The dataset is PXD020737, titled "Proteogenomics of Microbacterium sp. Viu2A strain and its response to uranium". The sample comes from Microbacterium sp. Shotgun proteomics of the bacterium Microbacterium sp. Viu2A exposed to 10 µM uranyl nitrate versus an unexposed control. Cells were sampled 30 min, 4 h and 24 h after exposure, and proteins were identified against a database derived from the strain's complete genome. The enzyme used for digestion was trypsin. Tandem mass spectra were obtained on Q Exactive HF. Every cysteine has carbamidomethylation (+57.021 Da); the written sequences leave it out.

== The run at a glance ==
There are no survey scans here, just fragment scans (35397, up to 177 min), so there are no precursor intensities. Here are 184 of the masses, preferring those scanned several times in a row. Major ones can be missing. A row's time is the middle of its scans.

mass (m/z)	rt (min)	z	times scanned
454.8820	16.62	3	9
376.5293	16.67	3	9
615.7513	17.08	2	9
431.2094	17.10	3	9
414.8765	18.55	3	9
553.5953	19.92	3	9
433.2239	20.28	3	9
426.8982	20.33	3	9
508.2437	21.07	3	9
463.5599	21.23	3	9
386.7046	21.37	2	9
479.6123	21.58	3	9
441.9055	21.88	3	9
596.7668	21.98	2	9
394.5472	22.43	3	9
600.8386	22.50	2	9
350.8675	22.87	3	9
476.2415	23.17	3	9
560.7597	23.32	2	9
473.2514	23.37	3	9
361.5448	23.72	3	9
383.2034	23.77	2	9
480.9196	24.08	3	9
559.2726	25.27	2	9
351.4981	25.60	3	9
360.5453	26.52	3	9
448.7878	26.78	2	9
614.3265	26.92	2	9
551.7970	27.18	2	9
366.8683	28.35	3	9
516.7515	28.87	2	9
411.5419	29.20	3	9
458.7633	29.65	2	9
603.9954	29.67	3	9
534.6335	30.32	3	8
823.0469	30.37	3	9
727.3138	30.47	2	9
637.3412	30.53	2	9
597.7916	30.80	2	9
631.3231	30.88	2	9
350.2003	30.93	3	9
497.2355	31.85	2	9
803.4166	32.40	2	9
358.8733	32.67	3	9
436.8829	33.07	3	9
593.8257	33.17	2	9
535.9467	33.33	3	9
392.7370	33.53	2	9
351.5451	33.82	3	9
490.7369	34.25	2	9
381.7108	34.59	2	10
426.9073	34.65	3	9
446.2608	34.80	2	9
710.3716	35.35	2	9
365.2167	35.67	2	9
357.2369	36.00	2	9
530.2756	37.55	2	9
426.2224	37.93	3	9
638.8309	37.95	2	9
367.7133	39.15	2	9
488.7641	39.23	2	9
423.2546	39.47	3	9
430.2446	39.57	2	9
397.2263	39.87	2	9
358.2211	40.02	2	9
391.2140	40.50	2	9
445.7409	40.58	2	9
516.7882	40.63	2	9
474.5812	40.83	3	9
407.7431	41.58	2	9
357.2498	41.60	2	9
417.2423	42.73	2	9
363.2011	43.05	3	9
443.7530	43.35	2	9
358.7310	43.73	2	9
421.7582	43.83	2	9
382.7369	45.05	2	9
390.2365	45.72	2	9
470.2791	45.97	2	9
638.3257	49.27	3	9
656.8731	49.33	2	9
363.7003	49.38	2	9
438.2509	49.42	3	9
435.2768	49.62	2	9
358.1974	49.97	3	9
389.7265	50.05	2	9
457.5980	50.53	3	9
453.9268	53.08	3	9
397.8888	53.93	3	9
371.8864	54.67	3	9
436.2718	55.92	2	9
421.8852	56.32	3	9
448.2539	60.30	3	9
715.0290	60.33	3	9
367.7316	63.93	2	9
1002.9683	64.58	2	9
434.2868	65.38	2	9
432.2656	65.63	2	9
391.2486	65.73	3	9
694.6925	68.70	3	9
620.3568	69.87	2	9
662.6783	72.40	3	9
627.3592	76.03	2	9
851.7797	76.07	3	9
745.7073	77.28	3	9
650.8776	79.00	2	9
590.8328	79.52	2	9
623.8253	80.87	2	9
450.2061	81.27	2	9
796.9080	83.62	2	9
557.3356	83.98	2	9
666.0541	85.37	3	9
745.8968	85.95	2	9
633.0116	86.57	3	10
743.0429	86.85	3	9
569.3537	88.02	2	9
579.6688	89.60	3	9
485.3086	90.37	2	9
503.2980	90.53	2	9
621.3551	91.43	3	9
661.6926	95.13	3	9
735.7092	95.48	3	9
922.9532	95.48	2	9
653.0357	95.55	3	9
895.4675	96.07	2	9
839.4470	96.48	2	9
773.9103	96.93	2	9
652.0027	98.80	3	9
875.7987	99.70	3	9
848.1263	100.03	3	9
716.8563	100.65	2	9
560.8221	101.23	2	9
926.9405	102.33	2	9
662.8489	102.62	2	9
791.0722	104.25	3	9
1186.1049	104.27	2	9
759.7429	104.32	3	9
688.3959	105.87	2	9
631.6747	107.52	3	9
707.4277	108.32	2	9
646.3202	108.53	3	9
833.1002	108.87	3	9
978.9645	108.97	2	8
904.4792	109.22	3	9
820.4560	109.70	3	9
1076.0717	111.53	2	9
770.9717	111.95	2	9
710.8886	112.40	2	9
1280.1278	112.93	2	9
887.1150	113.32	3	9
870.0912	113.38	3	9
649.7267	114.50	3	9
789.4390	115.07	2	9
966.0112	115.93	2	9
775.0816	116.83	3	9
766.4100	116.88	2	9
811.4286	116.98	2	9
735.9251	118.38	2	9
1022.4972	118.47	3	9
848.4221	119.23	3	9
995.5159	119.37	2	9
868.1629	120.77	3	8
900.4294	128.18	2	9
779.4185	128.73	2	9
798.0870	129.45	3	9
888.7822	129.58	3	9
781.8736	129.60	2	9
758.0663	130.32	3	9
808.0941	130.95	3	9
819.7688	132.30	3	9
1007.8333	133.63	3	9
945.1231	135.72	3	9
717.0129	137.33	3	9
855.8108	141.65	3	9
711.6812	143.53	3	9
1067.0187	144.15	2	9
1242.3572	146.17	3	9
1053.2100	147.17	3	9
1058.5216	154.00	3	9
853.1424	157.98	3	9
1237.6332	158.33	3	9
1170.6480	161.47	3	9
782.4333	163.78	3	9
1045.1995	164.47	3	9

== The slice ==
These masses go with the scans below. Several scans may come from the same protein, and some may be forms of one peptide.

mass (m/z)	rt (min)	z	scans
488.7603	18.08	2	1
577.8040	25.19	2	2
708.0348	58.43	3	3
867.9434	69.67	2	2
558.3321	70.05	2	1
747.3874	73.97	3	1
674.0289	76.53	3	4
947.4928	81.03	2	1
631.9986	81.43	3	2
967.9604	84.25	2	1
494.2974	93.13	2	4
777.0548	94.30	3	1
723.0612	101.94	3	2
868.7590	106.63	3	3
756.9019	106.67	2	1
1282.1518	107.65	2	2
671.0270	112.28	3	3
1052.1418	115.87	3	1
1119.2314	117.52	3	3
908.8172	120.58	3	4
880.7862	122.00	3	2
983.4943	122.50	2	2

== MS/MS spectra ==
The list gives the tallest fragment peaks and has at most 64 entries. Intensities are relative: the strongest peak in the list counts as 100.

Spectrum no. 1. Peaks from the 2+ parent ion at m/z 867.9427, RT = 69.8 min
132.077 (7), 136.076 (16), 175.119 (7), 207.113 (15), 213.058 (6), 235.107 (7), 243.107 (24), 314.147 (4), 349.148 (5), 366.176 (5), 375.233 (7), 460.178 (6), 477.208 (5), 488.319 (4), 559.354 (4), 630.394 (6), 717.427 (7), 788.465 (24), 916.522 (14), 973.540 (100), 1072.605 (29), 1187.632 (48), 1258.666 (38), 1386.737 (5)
Fragment ions: y1 175.119, y3 375.233, y4 488.319, y5 559.354, y6 630.394, y7 717.427, y8 788.465, y9 916.522, y10 973.540, y11 1072.605, y12 1187.632, y13 1258.666, y14 1386.737, b2 235.107, b3 349.148, b4 477.208, b4-NH3 460.178, a2 207.113, internal-NQ 243.107, internal-NQA 314.147, immonium Y 136.076
Assignment: AYNQADVGQASAALSLR [secure]
Protein: Valine--tRNA ligase (valS, A0AAD3X5E4, Microbacterium maritypicum)

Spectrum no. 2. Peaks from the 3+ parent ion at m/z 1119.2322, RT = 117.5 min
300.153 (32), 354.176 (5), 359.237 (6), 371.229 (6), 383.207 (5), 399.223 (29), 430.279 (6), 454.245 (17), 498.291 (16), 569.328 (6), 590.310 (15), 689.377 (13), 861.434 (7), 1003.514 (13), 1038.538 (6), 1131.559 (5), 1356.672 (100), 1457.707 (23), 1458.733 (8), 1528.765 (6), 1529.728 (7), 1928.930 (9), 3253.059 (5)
Fragment ions: y3 359.237, y4 430.279, y5 590.310, y6 689.377, y9 1003.514, y10 1131.559, y12 1356.672, y13 1457.707, y14 1528.765, y19 1928.930, b3 300.153, b4 399.223, b5 498.291, b6 569.328, b8 861.434, a4 371.229, internal-PQQ 354.176, internal-PVW 383.207, internal-PVWA 454.245
Assignment: ADIVVAYEPVWAIGSGQAATPQQAQDVCAALR [probable]
Protein: Triosephosphate isomerase (tpiA, A0AAD3X5J3, Microbacterium maritypicum)

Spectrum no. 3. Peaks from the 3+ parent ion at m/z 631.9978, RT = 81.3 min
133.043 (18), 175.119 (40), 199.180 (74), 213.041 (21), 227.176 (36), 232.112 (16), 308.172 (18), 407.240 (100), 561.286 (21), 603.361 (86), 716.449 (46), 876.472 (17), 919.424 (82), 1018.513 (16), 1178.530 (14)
Fragment ions: y5 561.286, y9 919.424, y10 1018.513, y11 1178.530, b3 308.172, b4 407.240, b6 603.361, b7 716.449, b8 876.472, immonium C(cam) 133.043
Assignment: HGLVPVICVGETAGDLEK [probable]
Protein: Triosephosphate isomerase (tpiA, A0AAD3X5J3, Microbacterium maritypicum)

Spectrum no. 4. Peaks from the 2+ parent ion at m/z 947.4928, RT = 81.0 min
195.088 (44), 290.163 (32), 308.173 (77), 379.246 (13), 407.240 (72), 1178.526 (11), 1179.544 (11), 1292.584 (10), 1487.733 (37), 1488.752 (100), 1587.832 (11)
Same neutral mass as scan 3, in a different charge state and at about the same time. Shared peaks include scan 3's b3, b4 and y11.
Fragment ions: y11 1178.526, y14 1487.733, b2 195.088, b3 308.173, b4 407.240, b3-H2O 290.163, a4 379.246
Assignment: HGLVPVICVGETAGDLEK [uncertain]
Protein: Triosephosphate isomerase (tpiA, A0AAD3X5J3, Microbacterium maritypicum), if the peptide is right

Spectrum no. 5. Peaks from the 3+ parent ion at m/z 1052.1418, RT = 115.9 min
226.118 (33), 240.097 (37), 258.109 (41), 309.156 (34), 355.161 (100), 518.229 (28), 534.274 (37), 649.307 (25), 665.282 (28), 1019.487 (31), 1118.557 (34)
Fragment ions: y4 534.274, y5 649.307, y9 1019.487, y10 1118.557, b2 258.109, b3 355.161, b2-H2O 240.097, internal-QP 226.118, internal-PGAEY 518.229
Assignment: EQPGAEYFVTFDSDGQHQVADALDMVER [uncertain]
Protein: Glycosyltransferase family 2 protein (NMQ05_11430, A0ACD4B2H2, Microbacterium maritypicum), if the peptide is right

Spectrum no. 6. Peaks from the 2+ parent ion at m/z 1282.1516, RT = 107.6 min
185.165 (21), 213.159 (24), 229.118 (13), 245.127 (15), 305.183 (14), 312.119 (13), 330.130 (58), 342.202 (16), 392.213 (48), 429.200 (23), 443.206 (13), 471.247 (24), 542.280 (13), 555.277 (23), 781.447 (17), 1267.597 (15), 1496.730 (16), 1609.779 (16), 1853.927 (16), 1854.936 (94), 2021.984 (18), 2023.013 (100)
Fragment ions: y3 305.183, y4 392.213, y5 555.277, y7 781.447, y11 1267.597, y13 1496.730, y14 1609.779, y16 1853.927, y18 2021.984, b2 213.159, b3 342.202, b4 471.247, b5 542.280, a2 185.165, internal-VE 229.118, internal-PF 245.127, internal-EEA-H2O 312.119, internal-EEA 330.130, internal-VEEA 429.200
Assignment: LVEEAPAPFLTQEQNDLLYSASK [secure]
Protein: ATP-grasp domain-containing protein (F6W70_15260, A0A4Y4B6G9, Microbacterium maritypicum)

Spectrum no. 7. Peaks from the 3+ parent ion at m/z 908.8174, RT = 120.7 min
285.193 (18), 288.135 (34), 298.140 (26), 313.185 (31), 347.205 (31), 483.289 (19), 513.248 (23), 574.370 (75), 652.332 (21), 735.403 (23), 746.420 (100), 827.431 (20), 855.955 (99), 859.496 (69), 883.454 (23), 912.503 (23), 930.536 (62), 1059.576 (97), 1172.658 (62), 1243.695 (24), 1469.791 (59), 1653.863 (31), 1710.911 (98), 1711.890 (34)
Fragment ions: y3 347.205, y5 574.370, y7 746.420, y8 859.496, y9 930.536, y10 1059.576, y11 1172.658, y12 1243.695, y14 1469.791, y14++ 735.403, y16 1653.863, y16++ 827.431, y17 1710.911, y17++ 855.955, y18++ 912.503, b6 483.289, b9-H2O 883.454, internal-TW 288.135, internal-PEA 298.140
Assignment: AIIGAGMTWIGPSPEAIEALGDKVTAR [secure]
Protein: ATP-grasp domain-containing protein (F6W70_15260, A0A4Y4B6G9, Microbacterium maritypicum)

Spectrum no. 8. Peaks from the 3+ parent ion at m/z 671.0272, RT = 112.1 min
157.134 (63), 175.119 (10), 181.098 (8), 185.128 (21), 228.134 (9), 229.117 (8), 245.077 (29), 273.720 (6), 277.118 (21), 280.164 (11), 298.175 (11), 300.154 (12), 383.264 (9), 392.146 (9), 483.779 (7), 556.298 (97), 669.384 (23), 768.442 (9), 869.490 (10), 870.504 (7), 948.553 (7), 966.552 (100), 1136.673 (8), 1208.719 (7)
Fragment ions: y1 175.119, y4 556.298, y5 669.384, y6 768.442, y7 869.490, y8 966.552, y8++ 483.779, b2 185.128, b3 300.154, y8-H2O 948.553, a2 157.134, internal-VAG 228.134, internal-LD 229.117, internal-DE 245.077, internal-EF 277.118, internal-PTV-H2O 280.164, internal-PTV 298.175, internal-DEF 392.146
Assignment: ALDEFEVAGLPTVIPFHR [secure]
Protein: ATP-grasp domain-containing protein (F6W70_15260, A0A4Y4B6G9, Microbacterium maritypicum)

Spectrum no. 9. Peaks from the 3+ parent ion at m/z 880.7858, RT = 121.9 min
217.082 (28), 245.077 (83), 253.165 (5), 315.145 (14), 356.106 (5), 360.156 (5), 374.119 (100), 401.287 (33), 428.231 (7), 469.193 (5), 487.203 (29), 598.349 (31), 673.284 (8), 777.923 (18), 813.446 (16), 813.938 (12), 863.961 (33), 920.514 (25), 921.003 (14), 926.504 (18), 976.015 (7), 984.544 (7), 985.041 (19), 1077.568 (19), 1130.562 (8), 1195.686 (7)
Fragment ions: y3 401.287, y8 926.504, y10 1195.686, y10++ 598.349, y13++ 777.923, y14++ 813.446, y15++ 863.961, y16++ 920.514, y17++ 984.544, y18++ 1077.568, b2 245.077, b3 374.119, b4 487.203, b5 673.284, y17-NH3++ 976.015, b3-H2O 356.106, b4-H2O 469.193, a2 217.082, internal-WQ 315.145, internal-PFD 360.156, internal-LWQ 428.231
Assignment: DEELWQLTAPFDLRPQGQDIIR [secure]
Protein: Valine--tRNA ligase (valS, A0AAD3X5E4, Microbacterium maritypicum)

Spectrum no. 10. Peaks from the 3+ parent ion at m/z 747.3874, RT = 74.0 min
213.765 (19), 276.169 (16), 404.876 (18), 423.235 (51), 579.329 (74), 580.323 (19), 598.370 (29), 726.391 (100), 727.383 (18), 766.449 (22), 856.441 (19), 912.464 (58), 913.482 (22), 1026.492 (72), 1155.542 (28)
Fragment ions: y2 276.169, y3 423.235, y5 579.329, y6 726.391, y8 912.464, y9 1026.492, y10 1155.542, b5 598.370, b7 766.449
Assignment: KVVRDPAFTAENGEFGVFTR [probable]
Protein: ATP-grasp domain-containing protein (F6W70_15260, A0A4Y4B6G9, Microbacterium maritypicum)

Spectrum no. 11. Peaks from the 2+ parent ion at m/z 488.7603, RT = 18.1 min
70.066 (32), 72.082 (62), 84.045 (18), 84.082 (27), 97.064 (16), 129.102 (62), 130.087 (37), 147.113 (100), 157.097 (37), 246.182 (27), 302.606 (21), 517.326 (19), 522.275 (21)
Fragment ions: y1 147.113, y2 246.182, y5 517.326, y1-H2O 129.102, y1-NH3 130.087, a2 157.097, immonium P 70.066, immonium V 72.082, immonium Q-NH3 84.045, immonium K-NH3 84.082
Assignment: SPM[+15.9949]QATVVK [probable]
Protein: ATP-grasp domain-containing protein (F6W70_15260, A0A4Y4B6G9, Microbacterium maritypicum)

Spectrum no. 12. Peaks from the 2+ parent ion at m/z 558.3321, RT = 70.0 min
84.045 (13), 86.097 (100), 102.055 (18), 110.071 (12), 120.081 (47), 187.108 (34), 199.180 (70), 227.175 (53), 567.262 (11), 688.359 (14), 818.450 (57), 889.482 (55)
Fragment ions: y7 818.450, y8 889.482, b2 227.175, a2 199.180, immonium L/I 86.097, immonium F 120.081
Assignment: IIAPNSFVVR [uncertain]
Protein: DUF2662 domain-containing protein (F6W70_16695, A0AAD3X210, Microbacterium maritypicum), if the peptide is right

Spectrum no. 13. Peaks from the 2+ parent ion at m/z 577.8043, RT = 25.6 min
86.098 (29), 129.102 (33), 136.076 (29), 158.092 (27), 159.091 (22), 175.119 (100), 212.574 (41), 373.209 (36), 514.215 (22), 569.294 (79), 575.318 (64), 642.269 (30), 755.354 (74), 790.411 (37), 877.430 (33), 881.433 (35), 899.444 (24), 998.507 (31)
Fragment ions: y1 175.119, y7 899.444, y8 998.507, b7 881.433, y1-NH3 158.092, precursor-NH3++ 569.294, immonium Y 136.076
Assignment: RVQNYYGVR [probable]
Protein: Valine--tRNA ligase (valS, A0AAD3X5E4, Microbacterium maritypicum)
Probably co-isolated: TM[+15.9949]GHAGAIVSGSAGTAQAK, charge 3, m/z 577.62; its peaks: y6 575.318, b7 642.269, b8 755.354, y9 790.411

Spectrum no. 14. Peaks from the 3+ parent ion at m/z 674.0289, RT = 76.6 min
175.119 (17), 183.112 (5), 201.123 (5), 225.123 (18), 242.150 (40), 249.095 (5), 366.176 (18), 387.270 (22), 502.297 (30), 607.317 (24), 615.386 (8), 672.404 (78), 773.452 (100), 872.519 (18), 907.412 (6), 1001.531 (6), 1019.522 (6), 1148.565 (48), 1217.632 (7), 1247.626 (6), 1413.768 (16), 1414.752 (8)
Fragment ions: y1 175.119, y3 387.270, y4 502.297, y5 615.386, y6 672.404, y7 773.452, y8 872.519, y11 1217.632, y13 1413.768, b2 242.150, b5 607.317, b9 1019.522, b10 1148.565, b11 1247.626, b2-NH3 225.123, internal-VT-H2O 183.112, internal-VT 201.123, internal-VEH 366.176
Assignment: LQVEHPVSEEVTGIDLVR [favoured]; alternatively LQVEHPVSEEVTGLDLVR [outside chance]
Protein: ATP-grasp domain-containing protein (F6W70_15260, A0A4Y4B6G9, Microbacterium maritypicum)

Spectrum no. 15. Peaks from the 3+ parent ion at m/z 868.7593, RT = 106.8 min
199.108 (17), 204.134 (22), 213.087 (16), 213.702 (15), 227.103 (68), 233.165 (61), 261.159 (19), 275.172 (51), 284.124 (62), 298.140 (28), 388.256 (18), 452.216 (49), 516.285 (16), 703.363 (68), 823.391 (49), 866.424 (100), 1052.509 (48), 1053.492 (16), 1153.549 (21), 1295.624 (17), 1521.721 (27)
Fragment ions: y2 204.134, y3 275.172, y4 388.256, y7 703.363, y8 866.424, y9 1052.509, y10 1153.549, y12 1295.624, y14 1521.721, b2 261.159, a2 233.165, internal-PE-CO 199.108, internal-PD 213.087, internal-PE 227.103, internal-PDA 284.124, internal-PEA 298.140, internal-PDAPA 452.216
Assignment: FLPDAPASVANPEAATWYGEEIAGK [probable]
Protein: Valine--tRNA ligase (valS, A0AAD3X5E4, Microbacterium maritypicum)

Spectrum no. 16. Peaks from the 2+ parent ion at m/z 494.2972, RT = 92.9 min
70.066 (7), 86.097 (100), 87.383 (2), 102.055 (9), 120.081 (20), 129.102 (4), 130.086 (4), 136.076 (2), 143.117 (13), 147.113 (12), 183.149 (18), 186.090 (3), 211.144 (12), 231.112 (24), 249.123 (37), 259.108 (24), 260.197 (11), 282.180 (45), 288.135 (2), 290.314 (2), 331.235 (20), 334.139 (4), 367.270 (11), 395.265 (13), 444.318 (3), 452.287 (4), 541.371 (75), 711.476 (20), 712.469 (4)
Fragment ions: y1 147.113, y2 260.197, y3 331.235, y4 444.318, y5 541.371, y7 711.476, b3 334.139, y1-H2O 129.102, y1-NH3 130.086, b2-H2O 259.108, a1 102.055, a2 249.123, internal-LP-CO 183.149, internal-LP 211.144, internal-PIA 282.180, internal-LPIA 395.265, immonium P 70.066, immonium L/I 86.097, immonium F 120.081
Assignment: EFGLPIAIK [secure]
Protein: ATP-grasp domain-containing protein (F6W70_15260, A0A4Y4B6G9, Microbacterium maritypicum)

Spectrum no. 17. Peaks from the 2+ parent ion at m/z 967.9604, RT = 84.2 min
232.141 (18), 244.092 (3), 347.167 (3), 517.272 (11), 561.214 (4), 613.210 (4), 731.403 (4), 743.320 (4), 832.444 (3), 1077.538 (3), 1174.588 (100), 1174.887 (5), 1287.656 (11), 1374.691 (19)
Fragment ions: y2 232.141, y3 347.167, y5 517.272, y7 731.403, y8 832.444, y10 1077.538, y11 1174.588, y12 1287.656, y13 1374.691, b5 561.214, b7-H2O 743.320, internal-NE 244.092
Assignment: TTDNESLPNMTTIGLDGR [secure]
Protein: Valine--tRNA ligase (valS, A0AAD3X5E4, Microbacterium maritypicum)

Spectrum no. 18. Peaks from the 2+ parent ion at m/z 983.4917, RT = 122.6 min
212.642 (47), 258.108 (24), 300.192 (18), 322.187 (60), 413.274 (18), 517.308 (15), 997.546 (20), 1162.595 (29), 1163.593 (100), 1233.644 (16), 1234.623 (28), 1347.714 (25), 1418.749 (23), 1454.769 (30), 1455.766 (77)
Fragment ions: y2 322.187, y9 1162.595, y10 1233.644, b3 258.108
Assignment: GEAYQALAPTLWDIDFR [probable]
Protein: Valine--tRNA ligase (valS, A0AAD3X5E4, Microbacterium maritypicum)
Probably co-isolated: LVSLVPFDVPPGLDTGAIR, charge 2, m/z 983.56; its peaks: b3 300.192, b4 413.274, y5 517.308, y14 1454.769

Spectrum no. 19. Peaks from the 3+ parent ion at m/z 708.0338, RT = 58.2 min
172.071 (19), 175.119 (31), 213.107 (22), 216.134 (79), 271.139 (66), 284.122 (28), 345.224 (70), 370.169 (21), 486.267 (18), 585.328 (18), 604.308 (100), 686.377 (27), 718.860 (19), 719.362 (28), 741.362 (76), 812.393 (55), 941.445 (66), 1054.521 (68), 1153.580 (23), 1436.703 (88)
Fragment ions: y1 175.119, y3 345.224, y6 604.308, y7 741.362, y8 812.393, y9 941.445, y10 1054.521, y11 1153.580, y14 1436.703, y14++ 718.860, b2 216.134, b5 486.267, b6 585.328, b7 686.377, b4-NH3 370.169, internal-GN 172.071, internal-GNV 271.139, internal-PAD 284.122, y14++ isotope 719.362
Assignment: SKGNVVTPADVLEAHGSDAVR [secure]
Protein: Valine--tRNA ligase (valS, A0AAD3X5E4, Microbacterium maritypicum)

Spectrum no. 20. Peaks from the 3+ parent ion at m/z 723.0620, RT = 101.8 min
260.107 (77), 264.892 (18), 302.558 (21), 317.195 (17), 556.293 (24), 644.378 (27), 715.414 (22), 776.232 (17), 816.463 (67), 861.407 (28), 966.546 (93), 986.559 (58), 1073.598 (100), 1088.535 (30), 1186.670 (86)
Fragment ions: y4 556.293, y8 966.546, b7 861.407, b10 1088.535
Assignment: RALDEFEVAGLPTVIPFHR [uncertain]
Protein: ATP-grasp domain-containing protein (F6W70_15260, A0A4Y4B6G9, Microbacterium maritypicum), if the peptide is right

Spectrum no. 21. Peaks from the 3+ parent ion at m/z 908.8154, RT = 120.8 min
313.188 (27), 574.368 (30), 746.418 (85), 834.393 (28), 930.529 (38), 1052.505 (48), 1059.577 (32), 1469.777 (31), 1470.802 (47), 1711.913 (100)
Same precursor as scan 7 and at about the same time. Recurring here: scan 7's y5, y7, y9, y10 and y14.
Fragment ions: y5 574.368, y7 746.418, y9 930.529, y10 1059.577, y14 1469.777
Assignment: AIIGAGMTWIGPSPEAIEALGDKVTAR [uncertain]
Protein: ATP-grasp domain-containing protein (F6W70_15260, A0A4Y4B6G9, Microbacterium maritypicum), if the peptide is right

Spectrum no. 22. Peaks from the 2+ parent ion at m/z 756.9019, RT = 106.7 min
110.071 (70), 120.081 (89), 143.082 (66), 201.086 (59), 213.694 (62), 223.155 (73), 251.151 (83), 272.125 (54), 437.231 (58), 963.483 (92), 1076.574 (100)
Fragment ions: y9 963.483, y10 1076.574, b3 437.231, internal-AA 143.082, internal-IH-CO 223.155, internal-IH 251.151, immonium H 110.071, immonium F 120.081
Assignment: WIHLVDLDAAFGR [uncertain]
Protein: 1-(5-phosphoribosyl)-5-[(5-phosphoribosylamino)methylideneamino] imidazole-4-carboxamide isomerase (hisA, A0A4Y4B3E9, Microbacterium maritypicum), if the peptide is right

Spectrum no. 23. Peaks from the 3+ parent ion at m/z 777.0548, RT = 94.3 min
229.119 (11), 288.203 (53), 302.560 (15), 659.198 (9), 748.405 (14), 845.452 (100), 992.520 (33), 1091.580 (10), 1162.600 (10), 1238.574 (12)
Fragment ions: y2 288.203, y6 748.405, y7 845.452, y8 992.520, y9 1091.580, b12 1238.574, internal-VE 229.119
Assignment: DAKHEDGSVEVAVFPPFTDIR [probable]
Protein: Triosephosphate isomerase (tpiA, A0AAD3X5J3, Microbacterium maritypicum)

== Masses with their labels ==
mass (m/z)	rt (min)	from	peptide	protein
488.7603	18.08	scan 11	SPM[+15.9949]QATVVK	ATP-grasp domain-containing protein (A0A4Y4B6G9)
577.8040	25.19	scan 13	RVQNYYGVR	valS
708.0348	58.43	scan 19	SKGNVVTPADVLEAHGSDAVR	valS
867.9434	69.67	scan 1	AYNQADVGQASAALSLR	valS
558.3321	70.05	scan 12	IIAPNSFVVR (uncertain)	DUF2662 domain-containing protein (A0AAD3X210), if the peptide is right
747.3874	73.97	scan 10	KVVRDPAFTAENGEFGVFTR	ATP-grasp domain-containing protein (A0A4Y4B6G9)
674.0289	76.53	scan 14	LQVEHPVSEEVTGIDLVR (I or L uncertain)	ATP-grasp domain-containing protein (A0A4Y4B6G9)
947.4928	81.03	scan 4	HGLVPVICVGETAGDLEK (uncertain)	tpiA, if the peptide is right
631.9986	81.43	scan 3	HGLVPVICVGETAGDLEK	tpiA
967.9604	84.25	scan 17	TTDNESLPNMTTIGLDGR	valS
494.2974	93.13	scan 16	EFGLPIAIK	ATP-grasp domain-containing protein (A0A4Y4B6G9)
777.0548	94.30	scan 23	DAKHEDGSVEVAVFPPFTDIR	tpiA
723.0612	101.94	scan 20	RALDEFEVAGLPTVIPFHR (uncertain)	ATP-grasp domain-containing protein (A0A4Y4B6G9), if the peptide is right
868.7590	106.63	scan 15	FLPDAPASVANPEAATWYGEEIAGK	valS
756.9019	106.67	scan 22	WIHLVDLDAAFGR (uncertain)	hisA, if the peptide is right
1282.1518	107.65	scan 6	LVEEAPAPFLTQEQNDLLYSASK	ATP-grasp domain-containing protein (A0A4Y4B6G9)
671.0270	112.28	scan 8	ALDEFEVAGLPTVIPFHR	ATP-grasp domain-containing protein (A0A4Y4B6G9)
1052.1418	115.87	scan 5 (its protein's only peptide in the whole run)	EQPGAEYFVTFDSDGQHQVADALDMVER (uncertain)	Glycosyltransferase family 2 protein (A0ACD4B2H2), if the peptide is right (rests on one peptide)
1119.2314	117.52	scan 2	ADIVVAYEPVWAIGSGQAATPQQAQDVCAALR	tpiA
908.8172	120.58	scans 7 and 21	AIIGAGMTWIGPSPEAIEALGDKVTAR	ATP-grasp domain-containing protein (A0A4Y4B6G9)
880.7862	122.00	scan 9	DEELWQLTAPFDLRPQGQDIIR	valS
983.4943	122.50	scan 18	GEAYQALAPTLWDIDFR	valS

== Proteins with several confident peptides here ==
- Scans 1, 9, 13, 15, 17, 18 and 19: 7 peptides of Valine--tRNA ligase (valS, A0AAD3X5E4, Microbacterium maritypicum). These scans cover residues 104-112, 202-218, 326-368, 546-567, 606-626 and 730-746 of its 871 residues.
- Scans 2, 3 and 23: 3 peptides of Triosephosphate isomerase (tpiA, A0AAD3X5J3, Microbacterium maritypicum). These scans cover residues 36-56, 129-146 and 168-199 of its 263 residues. Scan 4 may belong here too.
- Scans 6, 7, 8, 10, 11, 14 and 16: 7 peptides of ATP-grasp domain-containing protein (F6W70_15260, A0A4Y4B6G9, Microbacterium maritypicum). These scans cover residues 96-122, 152-160, 240-262, 295-312, 406-443 and 524-532 of its 588 residues. Scans 20 and 21 may belong here too.